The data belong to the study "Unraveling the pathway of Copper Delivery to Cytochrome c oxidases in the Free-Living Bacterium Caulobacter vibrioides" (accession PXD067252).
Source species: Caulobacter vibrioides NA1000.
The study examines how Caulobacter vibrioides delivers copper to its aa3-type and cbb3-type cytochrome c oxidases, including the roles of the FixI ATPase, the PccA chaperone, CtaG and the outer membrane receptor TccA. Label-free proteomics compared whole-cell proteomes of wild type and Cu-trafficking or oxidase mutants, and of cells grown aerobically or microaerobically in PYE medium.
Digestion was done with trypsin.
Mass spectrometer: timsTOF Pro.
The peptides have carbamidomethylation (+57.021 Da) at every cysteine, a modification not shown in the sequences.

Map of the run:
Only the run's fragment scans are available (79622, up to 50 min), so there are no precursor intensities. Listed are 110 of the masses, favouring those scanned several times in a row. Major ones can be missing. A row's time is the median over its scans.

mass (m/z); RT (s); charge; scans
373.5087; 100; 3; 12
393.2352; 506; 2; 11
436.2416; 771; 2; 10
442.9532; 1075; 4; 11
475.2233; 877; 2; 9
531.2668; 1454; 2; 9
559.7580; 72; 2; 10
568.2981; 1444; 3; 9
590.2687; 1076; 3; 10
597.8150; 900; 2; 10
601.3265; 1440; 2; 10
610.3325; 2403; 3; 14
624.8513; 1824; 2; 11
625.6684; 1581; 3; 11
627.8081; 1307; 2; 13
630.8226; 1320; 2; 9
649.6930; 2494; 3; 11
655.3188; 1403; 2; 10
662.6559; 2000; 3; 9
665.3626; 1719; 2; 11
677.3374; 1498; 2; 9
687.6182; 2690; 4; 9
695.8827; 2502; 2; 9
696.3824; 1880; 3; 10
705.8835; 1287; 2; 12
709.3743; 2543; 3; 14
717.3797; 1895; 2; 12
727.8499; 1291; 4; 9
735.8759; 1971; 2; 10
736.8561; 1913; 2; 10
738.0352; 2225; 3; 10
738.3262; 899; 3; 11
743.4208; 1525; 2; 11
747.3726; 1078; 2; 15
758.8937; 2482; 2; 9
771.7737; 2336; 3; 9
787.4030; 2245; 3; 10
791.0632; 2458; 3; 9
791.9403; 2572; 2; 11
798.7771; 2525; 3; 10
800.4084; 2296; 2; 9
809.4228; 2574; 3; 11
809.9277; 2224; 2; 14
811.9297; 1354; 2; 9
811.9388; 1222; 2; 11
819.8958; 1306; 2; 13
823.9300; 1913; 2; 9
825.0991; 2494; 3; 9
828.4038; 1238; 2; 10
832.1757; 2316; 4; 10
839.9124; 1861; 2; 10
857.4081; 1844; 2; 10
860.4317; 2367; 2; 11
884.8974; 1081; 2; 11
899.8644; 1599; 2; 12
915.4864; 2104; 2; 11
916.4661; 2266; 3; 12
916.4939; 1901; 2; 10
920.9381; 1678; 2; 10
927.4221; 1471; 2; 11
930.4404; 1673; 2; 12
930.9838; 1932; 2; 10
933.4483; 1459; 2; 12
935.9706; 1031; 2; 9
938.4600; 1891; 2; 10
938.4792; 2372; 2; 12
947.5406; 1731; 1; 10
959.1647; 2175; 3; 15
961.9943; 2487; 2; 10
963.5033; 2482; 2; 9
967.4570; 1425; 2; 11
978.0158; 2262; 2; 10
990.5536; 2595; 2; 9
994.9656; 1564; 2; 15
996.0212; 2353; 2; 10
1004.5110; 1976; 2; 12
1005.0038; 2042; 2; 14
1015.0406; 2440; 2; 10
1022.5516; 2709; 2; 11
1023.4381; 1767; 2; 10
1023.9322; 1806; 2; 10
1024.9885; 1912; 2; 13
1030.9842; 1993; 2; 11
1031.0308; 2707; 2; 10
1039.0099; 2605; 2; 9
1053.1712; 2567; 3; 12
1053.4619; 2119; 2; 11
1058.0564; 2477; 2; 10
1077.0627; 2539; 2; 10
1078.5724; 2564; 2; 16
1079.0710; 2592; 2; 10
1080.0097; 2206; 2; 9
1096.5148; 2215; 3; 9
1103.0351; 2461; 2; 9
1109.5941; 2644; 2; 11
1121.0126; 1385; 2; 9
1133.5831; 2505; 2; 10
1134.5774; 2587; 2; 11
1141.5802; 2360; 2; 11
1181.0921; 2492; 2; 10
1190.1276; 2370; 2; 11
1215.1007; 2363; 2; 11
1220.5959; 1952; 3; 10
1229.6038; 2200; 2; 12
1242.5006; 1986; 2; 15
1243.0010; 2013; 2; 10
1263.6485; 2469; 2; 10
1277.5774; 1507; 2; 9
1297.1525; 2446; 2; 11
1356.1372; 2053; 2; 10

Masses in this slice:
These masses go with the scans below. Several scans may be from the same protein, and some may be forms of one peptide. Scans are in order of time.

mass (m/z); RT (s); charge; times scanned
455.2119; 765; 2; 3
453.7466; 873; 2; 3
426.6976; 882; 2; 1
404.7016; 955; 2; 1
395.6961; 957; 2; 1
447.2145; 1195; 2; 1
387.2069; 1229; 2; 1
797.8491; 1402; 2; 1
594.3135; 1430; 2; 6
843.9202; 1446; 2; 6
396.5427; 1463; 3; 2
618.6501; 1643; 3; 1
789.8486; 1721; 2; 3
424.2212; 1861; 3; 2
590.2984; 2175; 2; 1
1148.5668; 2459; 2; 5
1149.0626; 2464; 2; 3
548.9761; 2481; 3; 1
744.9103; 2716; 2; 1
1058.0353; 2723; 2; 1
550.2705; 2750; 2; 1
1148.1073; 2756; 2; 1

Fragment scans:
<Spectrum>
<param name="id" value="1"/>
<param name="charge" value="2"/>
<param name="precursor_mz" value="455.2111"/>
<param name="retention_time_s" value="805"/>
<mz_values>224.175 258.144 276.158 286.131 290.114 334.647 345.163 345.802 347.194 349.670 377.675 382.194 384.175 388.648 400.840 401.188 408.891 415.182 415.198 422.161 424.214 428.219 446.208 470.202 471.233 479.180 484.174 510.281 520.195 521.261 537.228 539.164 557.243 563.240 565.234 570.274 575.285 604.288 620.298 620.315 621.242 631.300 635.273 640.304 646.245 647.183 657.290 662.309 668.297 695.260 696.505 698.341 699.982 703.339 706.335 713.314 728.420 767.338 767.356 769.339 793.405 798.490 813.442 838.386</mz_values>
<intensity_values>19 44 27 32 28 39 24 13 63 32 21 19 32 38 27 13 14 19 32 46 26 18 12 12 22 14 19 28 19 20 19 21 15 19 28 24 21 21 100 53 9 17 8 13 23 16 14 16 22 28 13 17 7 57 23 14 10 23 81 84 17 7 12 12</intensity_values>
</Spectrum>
Fragment ions: 276.16 = y2 +EK; 347.19 = y3 +A; 620.32 = y5 +CI; 767.34 = y6 +M[Oxidation]; 384.18 = y6^2; 838.39 = y7 +A; 290.11 = b3 +AAM[Oxidation]; 563.24 = b5 +CI; 258.14 = y2-H2O; 570.27 = b6-CH4SO; 446.21 = precursor-H2O^2
Putative peptide: AAM[Oxidation]CIAEK (confident, 99%)
From: Uncharacterized protein (CCNA_01186, A0A0H3C8V0)

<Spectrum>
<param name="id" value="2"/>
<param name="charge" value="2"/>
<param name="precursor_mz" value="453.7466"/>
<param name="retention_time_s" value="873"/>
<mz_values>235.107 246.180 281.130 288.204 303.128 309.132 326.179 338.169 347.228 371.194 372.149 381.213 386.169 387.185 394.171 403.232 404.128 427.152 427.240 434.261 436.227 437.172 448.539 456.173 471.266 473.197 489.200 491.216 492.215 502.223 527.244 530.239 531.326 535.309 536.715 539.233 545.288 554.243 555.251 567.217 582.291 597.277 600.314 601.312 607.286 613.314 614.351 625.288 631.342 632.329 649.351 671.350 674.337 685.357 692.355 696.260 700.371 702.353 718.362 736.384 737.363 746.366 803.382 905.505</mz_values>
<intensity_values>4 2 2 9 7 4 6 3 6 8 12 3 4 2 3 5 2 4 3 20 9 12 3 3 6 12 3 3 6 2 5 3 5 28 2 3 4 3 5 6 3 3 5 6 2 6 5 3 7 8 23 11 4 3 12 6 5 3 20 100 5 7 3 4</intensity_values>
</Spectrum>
Fragment ions: 246.18 = y2 +VK; 347.23 = y3 +T; 434.26 = y4 +S; 535.31 = y5 +T; 649.35 = y6 +N; 736.38 = y7 +S; 631.34 = y6-H2O; 632.33 = y6-NH3; 303.13 = int SNT
Putative peptide: GLSNTSTVK (confident, 99%)
From: TonB-dependent outer membrane channel HutA (hutA, A0A0H3CA06)

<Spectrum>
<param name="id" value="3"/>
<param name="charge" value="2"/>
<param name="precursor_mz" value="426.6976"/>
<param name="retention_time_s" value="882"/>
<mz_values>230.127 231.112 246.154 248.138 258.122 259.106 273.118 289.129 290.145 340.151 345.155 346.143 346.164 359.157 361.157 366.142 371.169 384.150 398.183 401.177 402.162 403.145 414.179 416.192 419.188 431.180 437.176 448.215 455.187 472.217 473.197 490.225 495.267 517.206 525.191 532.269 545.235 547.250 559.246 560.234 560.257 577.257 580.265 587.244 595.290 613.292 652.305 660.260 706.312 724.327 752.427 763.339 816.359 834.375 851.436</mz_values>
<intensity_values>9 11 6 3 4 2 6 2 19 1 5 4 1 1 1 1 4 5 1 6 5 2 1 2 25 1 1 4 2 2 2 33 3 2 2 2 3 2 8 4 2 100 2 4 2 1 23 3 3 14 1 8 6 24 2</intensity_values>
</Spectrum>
Fragment ions: 290.15 = y2 +DR; 419.19 = y3 +E; 490.23 = y4 +A; 577.26 = y5 +S; 289.13 = y5^2; 724.33 = y6 +F; 273.12 = y2-NH3; 401.18 = y3-H2O; 402.16 = y3-NH3; 472.22 = y4-H2O; 473.20 = y4-NH3; 559.25 = y5-H2O; 560.23 = y5-NH3; 706.31 = y6-H2O; 258.12 = b2-H2O; 259.11 = b2-NH3; 345.16 = b3-H2O; 346.14 = b3-NH3; 416.19 = b4-H2O; 545.24 = b5-H2O; 660.26 = b6-H2O; 248.14 = a2; 403.15 = int SAED
Putative peptide: QFSAEDR (confident, 99%)
From: TonB-dependent outer membrane channel HutA (hutA, A0A0H3CA06)

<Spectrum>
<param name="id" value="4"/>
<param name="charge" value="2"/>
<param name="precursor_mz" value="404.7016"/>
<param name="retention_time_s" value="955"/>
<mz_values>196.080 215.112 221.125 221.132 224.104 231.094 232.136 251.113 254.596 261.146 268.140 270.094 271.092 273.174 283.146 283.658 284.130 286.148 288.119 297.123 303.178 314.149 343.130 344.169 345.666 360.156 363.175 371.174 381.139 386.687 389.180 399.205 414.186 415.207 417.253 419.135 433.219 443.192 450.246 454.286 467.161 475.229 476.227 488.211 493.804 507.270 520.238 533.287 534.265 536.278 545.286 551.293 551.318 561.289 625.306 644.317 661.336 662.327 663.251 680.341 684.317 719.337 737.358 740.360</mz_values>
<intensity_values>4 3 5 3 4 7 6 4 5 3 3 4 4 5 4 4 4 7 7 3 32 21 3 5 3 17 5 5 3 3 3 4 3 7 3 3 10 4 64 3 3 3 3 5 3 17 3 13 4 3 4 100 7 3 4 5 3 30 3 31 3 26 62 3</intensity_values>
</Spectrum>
Fragment ions: 303.18 = y3 +AGR; 450.25 = y4 +F; 551.29 = y5 +T; 680.34 = y6 +E; 737.36 = y7 +G; 215.11 = y2-NH3; 286.15 = y3-NH3; 433.22 = y4-NH3; 533.29 = y5-H2O; 534.27 = y5-NH3; 662.33 = y6-H2O; 488.21 = b5-H2O; 288.12 = int GET
Putative peptide: AGETFAGR (confident, 99%)
From: TonB-dependent outer membrane channel HutA (hutA, A0A0H3CA06)

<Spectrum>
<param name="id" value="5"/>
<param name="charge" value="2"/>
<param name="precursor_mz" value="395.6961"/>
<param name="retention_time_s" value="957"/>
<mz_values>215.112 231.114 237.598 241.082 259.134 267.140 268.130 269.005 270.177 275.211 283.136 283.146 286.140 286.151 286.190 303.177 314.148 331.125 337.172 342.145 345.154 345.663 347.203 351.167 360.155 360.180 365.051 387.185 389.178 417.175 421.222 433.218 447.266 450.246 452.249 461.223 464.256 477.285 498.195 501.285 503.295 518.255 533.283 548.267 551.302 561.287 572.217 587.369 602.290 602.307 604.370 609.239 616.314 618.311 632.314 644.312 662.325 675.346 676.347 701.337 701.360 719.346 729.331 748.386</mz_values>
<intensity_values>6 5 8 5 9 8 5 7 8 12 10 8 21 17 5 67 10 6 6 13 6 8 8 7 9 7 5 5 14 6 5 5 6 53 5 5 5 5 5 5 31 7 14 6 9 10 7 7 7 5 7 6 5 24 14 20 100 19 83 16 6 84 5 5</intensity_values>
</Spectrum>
Compared with scan 4, this peptide measures about 18.01 Da lighter. Shared peaks include scan 4's y3 and y4. Moved by the same mass: scan 4's y5 to 533.28, y6 to 662.33, y7 to 719.35.
Fragment ions: 303.18 = y3 +AGR; 450.25 = y4 +F; 533.28 = y5 +T[Dehydrated]; 662.33 = y6 +E; 719.35 = y7 +G; 360.18 = y7^2; 215.11 = y2-NH3; 286.15 = y3-NH3; 433.22 = y4-NH3; 644.31 = y6-H2O; 701.34 = y7-H2O; 387.19 = precursor-NH3^2; 231.11 = int T[Dehydrated]F; 342.15 = int ET[Dehydrated]F-H2O; 360.16 = int ET[Dehydrated]F; 417.18 = int GET[Dehydrated]F
Putative peptide: AGET[Dehydrated]FAGR (probable, 85%); or anything else (unlikely, 15%)
From: TonB-dependent outer membrane channel HutA (hutA, A0A0H3CA06)

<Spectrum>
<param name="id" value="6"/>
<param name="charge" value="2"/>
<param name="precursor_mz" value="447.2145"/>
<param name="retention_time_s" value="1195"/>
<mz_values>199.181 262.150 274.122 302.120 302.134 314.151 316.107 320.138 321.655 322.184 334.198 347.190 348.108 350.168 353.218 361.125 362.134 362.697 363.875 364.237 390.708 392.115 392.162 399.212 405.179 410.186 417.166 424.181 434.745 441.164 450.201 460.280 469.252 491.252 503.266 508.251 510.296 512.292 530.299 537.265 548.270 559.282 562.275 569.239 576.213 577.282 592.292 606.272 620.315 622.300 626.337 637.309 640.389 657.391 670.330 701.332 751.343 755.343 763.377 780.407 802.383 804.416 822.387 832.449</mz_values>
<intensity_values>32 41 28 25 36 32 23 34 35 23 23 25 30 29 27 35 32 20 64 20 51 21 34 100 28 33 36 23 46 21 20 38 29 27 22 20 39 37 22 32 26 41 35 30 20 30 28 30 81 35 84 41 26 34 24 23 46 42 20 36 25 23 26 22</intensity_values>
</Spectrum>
Compared with scan 1, the neutral mass is about 15.99 Da lighter. The peaks in common include that scan's y3 and y5. Moved by the same mass: that scan's b3 to 274.12, y6 to 751.34, y7 to 822.39.
Fragment ions: 347.19 = y3 +AEK; 460.28 = y4 +I; 620.32 = y5 +C; 751.34 = y6 +M; 822.39 = y7 +A; 274.12 = b3 +AAM
Putative peptide: AAMCIAEK (probable, 90%)
From: Uncharacterized protein (CCNA_01186, A0A0H3C8V0)

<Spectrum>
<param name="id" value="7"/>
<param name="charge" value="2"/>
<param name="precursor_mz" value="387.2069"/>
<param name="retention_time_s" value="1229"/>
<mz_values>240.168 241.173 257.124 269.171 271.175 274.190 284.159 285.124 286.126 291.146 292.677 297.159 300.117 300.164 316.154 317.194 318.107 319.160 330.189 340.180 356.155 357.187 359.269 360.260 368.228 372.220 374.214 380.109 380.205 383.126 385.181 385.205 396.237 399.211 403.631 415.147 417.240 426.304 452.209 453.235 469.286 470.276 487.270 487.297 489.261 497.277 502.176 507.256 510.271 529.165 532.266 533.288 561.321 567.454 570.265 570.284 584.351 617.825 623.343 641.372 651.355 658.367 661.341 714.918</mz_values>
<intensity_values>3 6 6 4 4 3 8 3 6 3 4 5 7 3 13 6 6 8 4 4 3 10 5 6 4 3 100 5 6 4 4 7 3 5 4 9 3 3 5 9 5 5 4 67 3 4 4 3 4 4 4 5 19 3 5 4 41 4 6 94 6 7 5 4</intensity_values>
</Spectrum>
Fragment ions: 359.27 = y3 +IVK; 561.32 = y5 +SD; 658.37 = y6 +P; 300.12 = b3 +DPS; 415.15 = b4 +D
Putative peptide: DPSDIVK (probable, 90%)
From: TonB-dependent outer membrane channel HutA (hutA, A0A0H3CA06)

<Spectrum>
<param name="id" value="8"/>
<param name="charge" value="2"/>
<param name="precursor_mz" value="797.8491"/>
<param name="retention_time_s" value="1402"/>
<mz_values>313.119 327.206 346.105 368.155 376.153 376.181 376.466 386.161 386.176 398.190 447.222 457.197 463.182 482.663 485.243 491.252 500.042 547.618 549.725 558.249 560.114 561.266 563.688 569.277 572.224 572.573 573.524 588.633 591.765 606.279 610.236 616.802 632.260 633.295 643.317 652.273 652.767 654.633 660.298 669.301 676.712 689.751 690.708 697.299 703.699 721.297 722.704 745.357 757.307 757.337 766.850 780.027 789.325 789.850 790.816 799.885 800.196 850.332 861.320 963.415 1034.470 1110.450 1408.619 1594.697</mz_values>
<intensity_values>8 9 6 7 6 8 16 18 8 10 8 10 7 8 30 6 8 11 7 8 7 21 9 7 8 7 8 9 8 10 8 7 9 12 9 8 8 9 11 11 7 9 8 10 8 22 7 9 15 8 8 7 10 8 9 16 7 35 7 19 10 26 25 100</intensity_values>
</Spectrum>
Fragment ions: 376.18 = y4; 447.22 = y5 +A; 561.27 = y6 +N; 721.30 = y7 +C; 850.33 = y8 +E; 963.42 = y9 +L; 1110.45 = y10 +M[Oxidation]; 669.30 = y12^2 +QV; 1408.62 = y13 +A; 386.16 = b4; 485.24 = b5 +V; 632.26 = b6 +M[Oxidation]; 745.36 = b7 +L; 660.30 = y12-H2O^2; 368.16 = b4-H2O; 789.33 = precursor-NH3^2
Putative peptide: DAAQVM[Oxidation]LECNADGGK (confident, 99%)
From: Uncharacterized protein (CCNA_01186, A0A0H3C8V0)

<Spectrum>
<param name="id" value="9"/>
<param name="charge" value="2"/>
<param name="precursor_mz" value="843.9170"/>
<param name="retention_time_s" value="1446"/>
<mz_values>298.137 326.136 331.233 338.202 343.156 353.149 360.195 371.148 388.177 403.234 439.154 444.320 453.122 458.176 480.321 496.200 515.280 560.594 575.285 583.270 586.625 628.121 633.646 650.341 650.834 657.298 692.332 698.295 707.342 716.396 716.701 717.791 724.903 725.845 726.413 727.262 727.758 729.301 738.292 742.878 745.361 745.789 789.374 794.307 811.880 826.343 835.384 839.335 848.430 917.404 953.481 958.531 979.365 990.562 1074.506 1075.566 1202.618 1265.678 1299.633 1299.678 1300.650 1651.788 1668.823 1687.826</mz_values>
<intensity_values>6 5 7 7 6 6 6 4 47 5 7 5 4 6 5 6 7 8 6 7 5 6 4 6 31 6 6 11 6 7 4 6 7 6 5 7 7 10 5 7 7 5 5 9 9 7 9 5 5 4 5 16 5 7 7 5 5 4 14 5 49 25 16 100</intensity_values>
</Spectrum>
Fragment ions: 331.23 = y3 +LAK; 444.32 = y4 +I; 958.53 = y9; 1202.62 = y11 +ED; 1299.63 = y12 +P; 650.34 = y12^2; 707.34 = y13^2 +N; 742.88 = y14^2 +A; 388.18 = b4; 729.30 = b7 +PED
Putative peptide: TTANPEDNQSNAILAK (probable, 90%)
From: TonB-dependent outer membrane channel HutA (hutA, A0A0H3CA06)

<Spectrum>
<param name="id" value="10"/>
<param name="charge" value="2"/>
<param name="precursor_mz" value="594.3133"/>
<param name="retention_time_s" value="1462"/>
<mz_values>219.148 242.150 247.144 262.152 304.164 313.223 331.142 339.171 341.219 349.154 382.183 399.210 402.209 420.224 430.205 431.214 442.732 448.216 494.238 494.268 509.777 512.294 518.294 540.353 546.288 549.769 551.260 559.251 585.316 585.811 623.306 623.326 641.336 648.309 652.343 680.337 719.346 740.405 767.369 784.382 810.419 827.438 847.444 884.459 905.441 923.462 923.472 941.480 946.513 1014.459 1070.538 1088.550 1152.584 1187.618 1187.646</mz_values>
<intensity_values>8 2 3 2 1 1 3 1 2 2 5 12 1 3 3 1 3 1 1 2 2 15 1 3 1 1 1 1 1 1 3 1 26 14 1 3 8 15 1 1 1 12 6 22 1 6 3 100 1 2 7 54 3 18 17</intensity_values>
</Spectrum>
Fragment ions: 262.15 = y2 +SR; 399.21 = y3 +H; 512.29 = y4 +L; 641.34 = y5 +E; 740.41 = y6 +V; 827.44 = y7 +S; 884.46 = y8 +G; 442.73 = y8^2; 941.48 = y9 +G; 1088.55 = y10 +F; 247.14 = b2 +VF; 304.16 = b3 +G; 448.22 = b5 +GS; 382.18 = y3-NH3; 623.33 = y5-H2O; 810.42 = y7-NH3; 923.47 = y9-H2O; 1070.54 = y10-H2O; 430.21 = b5-H2O; 219.15 = a2; 420.22 = a5; 1187.62 = precursor
Putative peptide: VFGGSVELHSR (confident, 99%)
From: TonB-dependent outer membrane channel HutA (hutA, A0A0H3CA06)
Likely also present: VAAVKAPGFGDR (2+), giving 242.15 = b3; 341.22 = b4; 494.24 = y4; 540.35 = b6; 551.26 = y5; 648.31 = y6; 719.35 = y7; 847.44 = y8; 946.51 = y9

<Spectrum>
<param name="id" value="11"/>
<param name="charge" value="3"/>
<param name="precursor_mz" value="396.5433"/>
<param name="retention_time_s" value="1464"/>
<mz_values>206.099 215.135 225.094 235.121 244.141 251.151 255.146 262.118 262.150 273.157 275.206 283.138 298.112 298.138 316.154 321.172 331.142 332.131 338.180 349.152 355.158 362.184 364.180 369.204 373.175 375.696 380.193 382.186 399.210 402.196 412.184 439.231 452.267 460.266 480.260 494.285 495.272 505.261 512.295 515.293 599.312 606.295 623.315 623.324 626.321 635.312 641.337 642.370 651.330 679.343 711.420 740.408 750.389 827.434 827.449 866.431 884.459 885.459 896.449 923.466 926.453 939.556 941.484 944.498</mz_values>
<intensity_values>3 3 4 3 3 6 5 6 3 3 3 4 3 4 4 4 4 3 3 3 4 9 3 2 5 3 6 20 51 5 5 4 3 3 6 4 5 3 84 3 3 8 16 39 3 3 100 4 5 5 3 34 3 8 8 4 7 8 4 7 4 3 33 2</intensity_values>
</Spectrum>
Same neutral mass as scan 10, in a different charge state and at about the same time. Shared peaks include scan 10's y2, y3, y4, y5, y6, y7, y8 and y9.
Fragment ions: 262.15 = y2 +SR; 399.21 = y3 +H; 512.30 = y4 +L; 641.34 = y5 +E; 321.17 = y5^2; 740.41 = y6 +V; 827.43 = y7 +S; 884.46 = y8 +G; 941.48 = y9 +G; 244.14 = y2-H2O; 382.19 = y3-NH3; 494.29 = y4-H2O; 495.27 = y4-NH3; 623.32 = y5-H2O; 923.47 = y9-H2O; 251.15 = int LH; 262.12 = int FGG; 338.18 = int LHS; 349.15 = int FGGS; 362.18 = int ELH-H2O; 373.18 = int GSVE; 380.19 = int ELH; 885.46 = y8+i
Putative peptide: VFGGSVELHSR (confident, 99%)
From: TonB-dependent outer membrane channel HutA (hutA, A0A0H3CA06)

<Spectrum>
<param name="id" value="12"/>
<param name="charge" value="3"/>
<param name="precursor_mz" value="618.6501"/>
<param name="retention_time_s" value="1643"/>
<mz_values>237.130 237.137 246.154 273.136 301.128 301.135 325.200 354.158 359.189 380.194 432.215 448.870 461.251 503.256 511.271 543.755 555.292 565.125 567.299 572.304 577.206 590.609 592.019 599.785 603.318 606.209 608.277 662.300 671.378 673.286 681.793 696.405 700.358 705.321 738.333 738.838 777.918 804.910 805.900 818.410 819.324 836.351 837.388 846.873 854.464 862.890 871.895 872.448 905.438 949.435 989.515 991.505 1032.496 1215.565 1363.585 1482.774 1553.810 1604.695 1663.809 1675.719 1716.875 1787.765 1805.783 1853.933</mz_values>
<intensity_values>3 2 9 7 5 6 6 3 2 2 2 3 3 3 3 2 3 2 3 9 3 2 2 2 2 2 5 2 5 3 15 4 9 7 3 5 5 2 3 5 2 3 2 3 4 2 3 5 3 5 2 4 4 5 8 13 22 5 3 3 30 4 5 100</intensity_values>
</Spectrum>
Fragment ions: 246.15 = y2 +AR; 603.32 = y5 +LED; 700.36 = y6 +P; 432.22 = y7^2 +Y; 1482.77 = y13; 1553.81 = y14 +A; 1716.88 = y15 +Y; 301.13 = b2 +HY; 991.51 = b9; 804.91 = b14^2; 354.16 = b3-H2O; 273.14 = a2; 1853.93 = precursor; 325.20 = int APR
Putative peptide: HYAPRPPTAYPLEDAR (probable, 90%)
From: Segregation and condensation protein A (scpA, A0A0H3C8X5)

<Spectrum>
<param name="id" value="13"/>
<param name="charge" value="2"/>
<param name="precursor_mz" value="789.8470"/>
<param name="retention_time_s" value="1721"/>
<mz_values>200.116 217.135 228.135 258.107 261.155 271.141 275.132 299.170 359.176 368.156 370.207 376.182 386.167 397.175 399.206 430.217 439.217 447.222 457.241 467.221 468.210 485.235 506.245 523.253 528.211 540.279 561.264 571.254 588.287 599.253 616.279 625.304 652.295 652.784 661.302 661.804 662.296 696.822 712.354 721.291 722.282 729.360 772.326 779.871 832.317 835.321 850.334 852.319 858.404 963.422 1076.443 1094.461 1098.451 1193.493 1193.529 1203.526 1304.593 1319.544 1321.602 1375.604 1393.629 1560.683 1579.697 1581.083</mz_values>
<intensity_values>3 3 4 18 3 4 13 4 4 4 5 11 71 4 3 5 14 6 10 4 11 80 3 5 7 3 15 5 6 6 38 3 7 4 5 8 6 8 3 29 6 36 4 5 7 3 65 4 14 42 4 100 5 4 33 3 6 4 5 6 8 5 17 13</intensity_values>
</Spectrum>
Against scan 8, this peptide measures about 16.00 Da lighter. Shared peaks include scan 8's b4, b5, y4, y5, y6, y7, y8 and y9. Moved by the same mass, divided by the ion's charge: scan 8's b7 to 729.36, y10 to 1094.46, y12^2 to 661.30.
Fragment ions: 261.16 = y3 +GGK; 376.18 = y4 +D; 447.22 = y5 +A; 561.26 = y6 +N; 721.29 = y7 +C; 850.33 = y8 +E; 963.42 = y9 +L; 1094.46 = y10 +M; 1193.53 = y11 +V; 1321.60 = y12 +Q; 661.30 = y12^2; 696.82 = y13^2 +A; 258.11 = b3 +DAA; 386.17 = b4 +Q; 485.24 = b5 +V; 616.28 = b6 +M; 729.36 = b7 +L; 858.40 = b8 +E; 1203.53 = b11 +CNA; 832.32 = y8-H2O; 1076.44 = y10-H2O; 652.30 = y12-H2O^2; 652.78 = y12-NH3^2; 1375.60 = y13-NH3; 368.16 = b4-H2O; 467.22 = b5-H2O; 468.21 = b5-NH3; 599.25 = b6-NH3; 457.24 = a5; 228.14 = int QV; 271.14 = int AAQ; 299.17 = int AQV; 359.18 = int QVM; 370.21 = int AAQV; 661.80 = y12^2+i
Putative peptide: DAAQVMLECNADGGK (confident, 99%)
From: Uncharacterized protein (CCNA_01186, A0A0H3C8V0)

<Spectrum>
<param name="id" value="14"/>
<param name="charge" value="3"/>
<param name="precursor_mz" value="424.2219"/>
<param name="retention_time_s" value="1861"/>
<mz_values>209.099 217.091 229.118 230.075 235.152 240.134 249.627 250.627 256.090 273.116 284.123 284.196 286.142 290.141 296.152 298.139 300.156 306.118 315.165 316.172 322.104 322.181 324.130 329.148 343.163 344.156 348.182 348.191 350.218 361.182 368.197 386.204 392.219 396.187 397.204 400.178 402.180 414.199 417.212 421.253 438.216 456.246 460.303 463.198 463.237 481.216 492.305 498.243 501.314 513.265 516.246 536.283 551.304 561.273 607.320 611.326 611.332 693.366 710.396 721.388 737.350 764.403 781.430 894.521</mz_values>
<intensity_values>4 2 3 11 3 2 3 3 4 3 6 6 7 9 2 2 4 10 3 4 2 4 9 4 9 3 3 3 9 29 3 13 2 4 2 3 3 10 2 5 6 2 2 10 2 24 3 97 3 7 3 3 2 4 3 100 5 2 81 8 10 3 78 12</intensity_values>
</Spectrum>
Fragment ions: 290.14 = y2 +DR; 361.18 = y3 +A; 498.24 = y4 +H; 249.63 = y4^2; 611.33 = y5 +I; 710.40 = y6 +V; 781.43 = y7 +A; 894.52 = y8 +L; 561.27 = b6; 273.12 = y2-NH3; 344.16 = y3-NH3; 481.22 = y4-NH3; 693.37 = y6-NH3; 764.40 = y7-NH3; 229.12 = int DL; 230.08 = int GGD; 284.20 = int LAV; 286.14 = int GDL; 300.16 = int DLA; 324.13 = int HAD; 343.16 = int GGDL; 350.22 = int VIH
Putative peptide: FGGDLAVIHADR (confident, 99%)
From: TonB-dependent outer membrane channel HutA (hutA, A0A0H3CA06)

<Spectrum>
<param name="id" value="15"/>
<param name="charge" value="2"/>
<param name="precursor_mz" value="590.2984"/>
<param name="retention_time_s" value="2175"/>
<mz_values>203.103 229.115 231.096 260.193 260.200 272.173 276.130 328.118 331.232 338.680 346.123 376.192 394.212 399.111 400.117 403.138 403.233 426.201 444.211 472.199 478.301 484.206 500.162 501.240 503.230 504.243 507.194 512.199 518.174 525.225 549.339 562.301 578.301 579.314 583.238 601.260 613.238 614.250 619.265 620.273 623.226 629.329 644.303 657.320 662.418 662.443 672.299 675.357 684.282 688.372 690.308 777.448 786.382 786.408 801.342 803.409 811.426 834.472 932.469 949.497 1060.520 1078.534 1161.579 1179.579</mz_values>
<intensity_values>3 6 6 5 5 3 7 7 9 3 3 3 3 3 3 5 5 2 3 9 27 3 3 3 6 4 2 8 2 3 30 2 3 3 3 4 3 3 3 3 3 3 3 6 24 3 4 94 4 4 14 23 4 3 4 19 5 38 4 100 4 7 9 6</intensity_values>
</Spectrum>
Fragment ions: 260.20 = y2 +LK; 331.23 = y3 +A; 478.30 = y4 +F; 549.34 = y5 +A; 662.42 = y6 +L; 777.45 = y7 +D; 834.47 = y8 +G; 949.50 = y9 +D; 1078.53 = y10 +E; 231.10 = b2 +TE; 346.12 = b3 +D; 518.17 = b5 +GD; 932.47 = y9-NH3; 1060.52 = y10-H2O; 328.12 = b3-H2O; 500.16 = b5-H2O; 613.24 = b6-H2O; 684.28 = b7-H2O; 203.10 = a2; 1179.58 = precursor; 403.23 = int LAFA
Putative peptide: TEDGDLAFALK (confident, 99%)
From: YbjN domain-containing protein (CCNA_00527, A0A0H3C716)
Likely also present: DLFQPQQFR (2+), giving 504.24 = b4; 578.30 = y4; 675.36 = y5; 803.41 = y6

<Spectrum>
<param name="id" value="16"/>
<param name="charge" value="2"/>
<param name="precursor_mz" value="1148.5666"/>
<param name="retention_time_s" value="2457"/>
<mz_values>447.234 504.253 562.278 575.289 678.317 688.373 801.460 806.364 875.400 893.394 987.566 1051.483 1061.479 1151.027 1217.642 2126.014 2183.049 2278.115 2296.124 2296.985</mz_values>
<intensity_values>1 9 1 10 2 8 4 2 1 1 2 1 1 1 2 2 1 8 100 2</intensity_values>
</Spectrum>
Fragment ions: 447.23 = y4; 504.25 = y5 +G; 575.29 = y6 +A; 688.37 = y7 +L; 801.46 = y8 +L; 987.57 = y10 +SV; 1217.64 = y12 +TE; 2126.01 = y20; 2183.05 = y21 +G; 678.32 = b7; 806.36 = b8 +Q; 893.39 = b9 +S; 875.40 = b9-H2O; 1061.48 = b10-H2O; 2296.12 = precursor
Putative peptide: IGYASADQSWTESVLLAGQSGR (confident, 99%)
From: TonB-dependent outer membrane channel HutA (hutA, A0A0H3CA06)

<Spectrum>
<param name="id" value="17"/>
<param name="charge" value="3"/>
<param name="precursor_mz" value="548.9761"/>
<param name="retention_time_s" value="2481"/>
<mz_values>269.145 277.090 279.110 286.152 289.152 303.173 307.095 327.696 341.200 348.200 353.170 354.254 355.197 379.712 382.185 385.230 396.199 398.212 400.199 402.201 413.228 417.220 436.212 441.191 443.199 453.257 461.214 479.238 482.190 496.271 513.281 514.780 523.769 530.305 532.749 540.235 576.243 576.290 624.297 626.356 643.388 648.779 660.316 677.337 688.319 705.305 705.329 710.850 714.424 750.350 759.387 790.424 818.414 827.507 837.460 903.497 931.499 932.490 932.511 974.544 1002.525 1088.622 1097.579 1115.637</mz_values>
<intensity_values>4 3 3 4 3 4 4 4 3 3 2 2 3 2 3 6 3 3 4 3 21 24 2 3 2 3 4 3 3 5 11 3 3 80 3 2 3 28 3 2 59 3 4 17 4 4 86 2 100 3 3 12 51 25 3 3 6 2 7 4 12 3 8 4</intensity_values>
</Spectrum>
Fragment ions: 303.17 = y2 +QR; 417.22 = y3 +N; 530.31 = y4 +I; 643.39 = y5 +L; 714.42 = y6 +A; 827.51 = y7 +L; 413.23 = b4; 576.29 = b5 +Y; 705.33 = b6 +E; 353.17 = b6^2; 818.41 = b7 +L; 931.50 = b8 +L; 1002.53 = b9 +A; 1115.64 = b10 +L; 286.15 = y2-NH3; 400.20 = y3-NH3; 513.28 = y4-NH3; 626.36 = y5-NH3; 396.20 = b4-NH3; 385.23 = a4; 677.34 = a6; 790.42 = a7; 974.54 = a9
Putative peptide: RANAYELLALINQR (confident, 99%)
From: YbjN domain-containing protein (CCNA_00527, A0A0H3C716)

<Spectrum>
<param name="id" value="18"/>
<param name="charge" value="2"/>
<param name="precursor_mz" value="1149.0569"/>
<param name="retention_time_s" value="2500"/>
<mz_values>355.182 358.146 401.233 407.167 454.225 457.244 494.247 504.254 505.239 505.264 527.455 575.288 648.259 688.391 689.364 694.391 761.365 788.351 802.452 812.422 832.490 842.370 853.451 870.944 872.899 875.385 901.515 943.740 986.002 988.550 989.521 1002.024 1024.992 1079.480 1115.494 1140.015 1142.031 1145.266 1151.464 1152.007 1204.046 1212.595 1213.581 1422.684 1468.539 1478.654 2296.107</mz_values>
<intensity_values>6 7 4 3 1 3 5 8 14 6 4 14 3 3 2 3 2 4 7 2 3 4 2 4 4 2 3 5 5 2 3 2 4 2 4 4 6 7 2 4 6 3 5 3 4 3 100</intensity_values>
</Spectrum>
Compared with scan 16, the neutral mass is about 0.98 Da heavier. Shifted by that mass: scan 16's y5 to 505.24, y7 to 689.36, y8 to 802.45, y10 to 988.55.
Fragment ions: 505.24 = y5; 689.36 = y7 +LA; 802.45 = y8 +L; 901.52 = y9 +V; 988.55 = y10 +S; 1079.48 = b10; 875.39 = b9-H2O; 1478.65 = b14-NH3
Putative peptide: IGYASADQSWTESVLLAGQ[Deamidated]SGR (possible, 60%); or anything else (possible, 40%)
From: TonB-dependent outer membrane channel HutA (hutA, A0A0H3CA06), if the peptide is right

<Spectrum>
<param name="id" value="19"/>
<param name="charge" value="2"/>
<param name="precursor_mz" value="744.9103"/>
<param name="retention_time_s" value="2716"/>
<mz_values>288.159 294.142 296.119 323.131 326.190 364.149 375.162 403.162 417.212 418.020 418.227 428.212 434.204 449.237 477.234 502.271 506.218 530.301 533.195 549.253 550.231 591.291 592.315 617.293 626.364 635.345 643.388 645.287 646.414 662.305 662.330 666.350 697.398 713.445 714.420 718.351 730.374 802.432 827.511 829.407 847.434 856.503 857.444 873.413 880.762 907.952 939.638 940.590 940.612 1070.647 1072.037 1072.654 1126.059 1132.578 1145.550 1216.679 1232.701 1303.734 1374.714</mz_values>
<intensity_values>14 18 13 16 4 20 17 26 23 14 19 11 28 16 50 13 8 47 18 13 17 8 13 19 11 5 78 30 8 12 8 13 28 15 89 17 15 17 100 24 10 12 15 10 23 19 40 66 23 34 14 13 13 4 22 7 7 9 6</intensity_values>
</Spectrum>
Compared with scan 17, the neutral mass is about 156.10 Da lighter. Shared peaks include that scan's y4, y5, y6 and y7. Moved by the same mass: that scan's b7 to 662.31 (b6 here).
Fragment ions: 530.30 = y4; 643.39 = y5 +L; 714.42 = y6 +A; 827.51 = y7 +L; 940.59 = y8 +L; 1232.70 = y10 +YE; 1303.73 = y11 +A; 662.31 = b6; 626.36 = y5-NH3; 697.40 = y6-NH3; 403.16 = b4-NH3; 645.29 = b6-NH3; 829.41 = b8-NH3; 364.15 = int AYE; 477.23 = int AYEL
Putative peptide: ANAYELLALINQR (confident, 99%)
From: YbjN domain-containing protein (CCNA_00527, A0A0H3C716)

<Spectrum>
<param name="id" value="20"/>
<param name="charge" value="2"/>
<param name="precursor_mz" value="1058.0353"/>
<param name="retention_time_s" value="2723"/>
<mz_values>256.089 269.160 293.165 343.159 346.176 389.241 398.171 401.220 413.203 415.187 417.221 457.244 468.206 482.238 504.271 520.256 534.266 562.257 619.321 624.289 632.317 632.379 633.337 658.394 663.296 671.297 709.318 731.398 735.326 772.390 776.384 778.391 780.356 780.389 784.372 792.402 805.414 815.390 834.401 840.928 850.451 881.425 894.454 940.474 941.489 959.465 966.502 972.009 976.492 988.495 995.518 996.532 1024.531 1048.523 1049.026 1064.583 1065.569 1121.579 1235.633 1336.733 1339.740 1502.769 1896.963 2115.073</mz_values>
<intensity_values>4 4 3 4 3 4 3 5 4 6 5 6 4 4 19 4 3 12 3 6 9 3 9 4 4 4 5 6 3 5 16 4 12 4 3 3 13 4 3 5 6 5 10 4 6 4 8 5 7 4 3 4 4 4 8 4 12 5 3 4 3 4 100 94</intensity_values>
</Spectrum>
Fragment ions: 389.24 = y3 +EIK; 504.27 = y4 +D; 632.32 = y5 +Q; 731.40 = y6 +V; 894.45 = y7 +Y; 1064.58 = y9 +GL; 1121.58 = y10 +G; 1896.96 = y17; 417.22 = b4; 780.36 = b7 +TDF; 840.93 = y15-H2O^2; 940.47 = y17-NH3^2; 976.49 = b9-H2O; 1049.03 = precursor-H2O^2; 2115.07 = precursor; 346.18 = int FPT; 415.19 = int PTTD; 663.30 = int PTTDFT
Putative peptide: AFPTTDFTLGGLYVQDEIK (confident, 99%)
From: TonB-dependent outer membrane channel HutA (hutA, A0A0H3CA06)

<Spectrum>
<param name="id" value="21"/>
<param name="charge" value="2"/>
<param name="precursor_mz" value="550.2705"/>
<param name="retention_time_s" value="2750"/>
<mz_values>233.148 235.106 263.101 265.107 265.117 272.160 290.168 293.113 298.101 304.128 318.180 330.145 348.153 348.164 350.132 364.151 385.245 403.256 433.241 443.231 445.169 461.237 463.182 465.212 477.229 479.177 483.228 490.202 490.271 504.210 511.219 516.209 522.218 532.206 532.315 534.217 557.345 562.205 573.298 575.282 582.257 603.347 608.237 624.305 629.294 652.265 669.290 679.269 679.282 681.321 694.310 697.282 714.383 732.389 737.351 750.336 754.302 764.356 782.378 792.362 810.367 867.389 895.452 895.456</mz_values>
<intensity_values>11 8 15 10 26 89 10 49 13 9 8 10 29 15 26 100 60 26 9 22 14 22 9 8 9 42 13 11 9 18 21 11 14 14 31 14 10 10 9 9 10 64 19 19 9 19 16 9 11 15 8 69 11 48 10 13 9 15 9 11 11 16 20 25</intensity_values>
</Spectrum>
Fragment ions: 233.15 = y2 +TL; 290.17 = y3 +G; 403.26 = y4 +L; 350.13 = b3 +DAY; 479.18 = b4 +E; 697.28 = b6 +AF; 810.37 = b7 +L; 867.39 = b8 +G; 272.16 = y3-H2O; 385.25 = y4-H2O; 532.32 = y5-H2O; 603.35 = y6-H2O; 732.39 = y7-H2O; 895.46 = y8-H2O; 532.21 = b5-H2O; 679.27 = b6-H2O; 792.36 = b7-H2O; 669.29 = a6; 235.11 = int AY; 265.12 = int YE-CO; 293.11 = int YE; 318.18 = int FLG; 330.15 = int EAF-H2O; 348.15 = int EAF; 364.15 = int AYE; 461.24 = int EAFL; 511.22 = int YEAF
Putative peptide: DAYEAFLGTL (confident, 99%)
From: Glycine cleavage system H protein (gcvH, B8H4V5)

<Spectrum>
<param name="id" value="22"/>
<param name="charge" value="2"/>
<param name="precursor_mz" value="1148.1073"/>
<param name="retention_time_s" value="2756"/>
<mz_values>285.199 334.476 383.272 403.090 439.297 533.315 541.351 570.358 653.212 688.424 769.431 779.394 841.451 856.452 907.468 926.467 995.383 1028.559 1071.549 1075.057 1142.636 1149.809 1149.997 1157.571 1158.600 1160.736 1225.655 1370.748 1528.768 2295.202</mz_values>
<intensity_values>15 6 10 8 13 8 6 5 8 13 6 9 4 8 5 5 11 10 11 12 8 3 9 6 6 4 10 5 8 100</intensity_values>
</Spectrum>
Fragment ions: 779.39 = y8; 926.47 = y9 +F; 1225.66 = y12 +VTV; 383.27 = b4; 769.43 = b7 +WEA; 856.45 = b8 +S; 2295.20 = precursor
Putative peptide: LGLVWEASDVVTVFANAATGFK (probable, 90%)
From: TonB-dependent outer membrane channel HutA (hutA, A0A0H3CA06)

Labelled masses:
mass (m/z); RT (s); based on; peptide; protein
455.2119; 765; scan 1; AAM[Oxidation]CIAEK; Uncharacterized protein (A0A0H3C8V0)
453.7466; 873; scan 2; GLSNTSTVK; hutA
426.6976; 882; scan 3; QFSAEDR; hutA
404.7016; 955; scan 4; AGETFAGR; hutA
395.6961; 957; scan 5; AGET[Dehydrated]FAGR; hutA
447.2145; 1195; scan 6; AAMCIAEK; Uncharacterized protein (A0A0H3C8V0)
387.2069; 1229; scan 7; DPSDIVK; hutA
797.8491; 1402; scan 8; DAAQVM[Oxidation]LECNADGGK; Uncharacterized protein (A0A0H3C8V0)
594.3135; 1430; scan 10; VFGGSVELHSR; hutA
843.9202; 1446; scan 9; TTANPEDNQSNAILAK; hutA
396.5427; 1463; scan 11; VFGGSVELHSR; hutA
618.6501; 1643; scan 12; HYAPRPPTAYPLEDAR; scpA
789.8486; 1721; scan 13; DAAQVMLECNADGGK; Uncharacterized protein (A0A0H3C8V0)
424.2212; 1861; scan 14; FGGDLAVIHADR; hutA
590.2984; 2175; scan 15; TEDGDLAFALK; YbjN domain-containing protein (A0A0H3C716)
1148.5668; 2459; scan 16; IGYASADQSWTESVLLAGQSGR; hutA
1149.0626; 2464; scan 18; IGYASADQSWTESVLLAGQ[Deamidated]SGR (uncertain); hutA, if the peptide is right
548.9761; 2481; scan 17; RANAYELLALINQR; YbjN domain-containing protein (A0A0H3C716)
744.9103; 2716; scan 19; ANAYELLALINQR; YbjN domain-containing protein (A0A0H3C716)
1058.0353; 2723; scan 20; AFPTTDFTLGGLYVQDEIK; hutA
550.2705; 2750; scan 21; DAYEAFLGTL; gcvH
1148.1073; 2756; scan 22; LGLVWEASDVVTVFANAATGFK; hutA

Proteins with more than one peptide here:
- Scans 1, 6, 8 and 13: 2 peptides of Uncharacterized protein (CCNA_01186, A0A0H3C8V0). These scans cover residues 43-57 and 76-83 of its 103 residues.
- Scans 2, 3, 4, 5, 7, 9, 10, 11, 14, 16, 20 and 22: 10 peptides of TonB-dependent outer membrane channel HutA (hutA, A0A0H3CA06). These scans cover residues 177-191, 194-215, 244-259, 342-348, 364-374, 414-432, 473-494, 639-650 and 707-715 of its 733 residues. Scan 18 may belong here too.
- Scans 15, 17 and 19: 3 peptides of YbjN domain-containing protein (CCNA_00527, A0A0H3C716). These scans cover residues 34-44 and 78-91 of its 168 residues.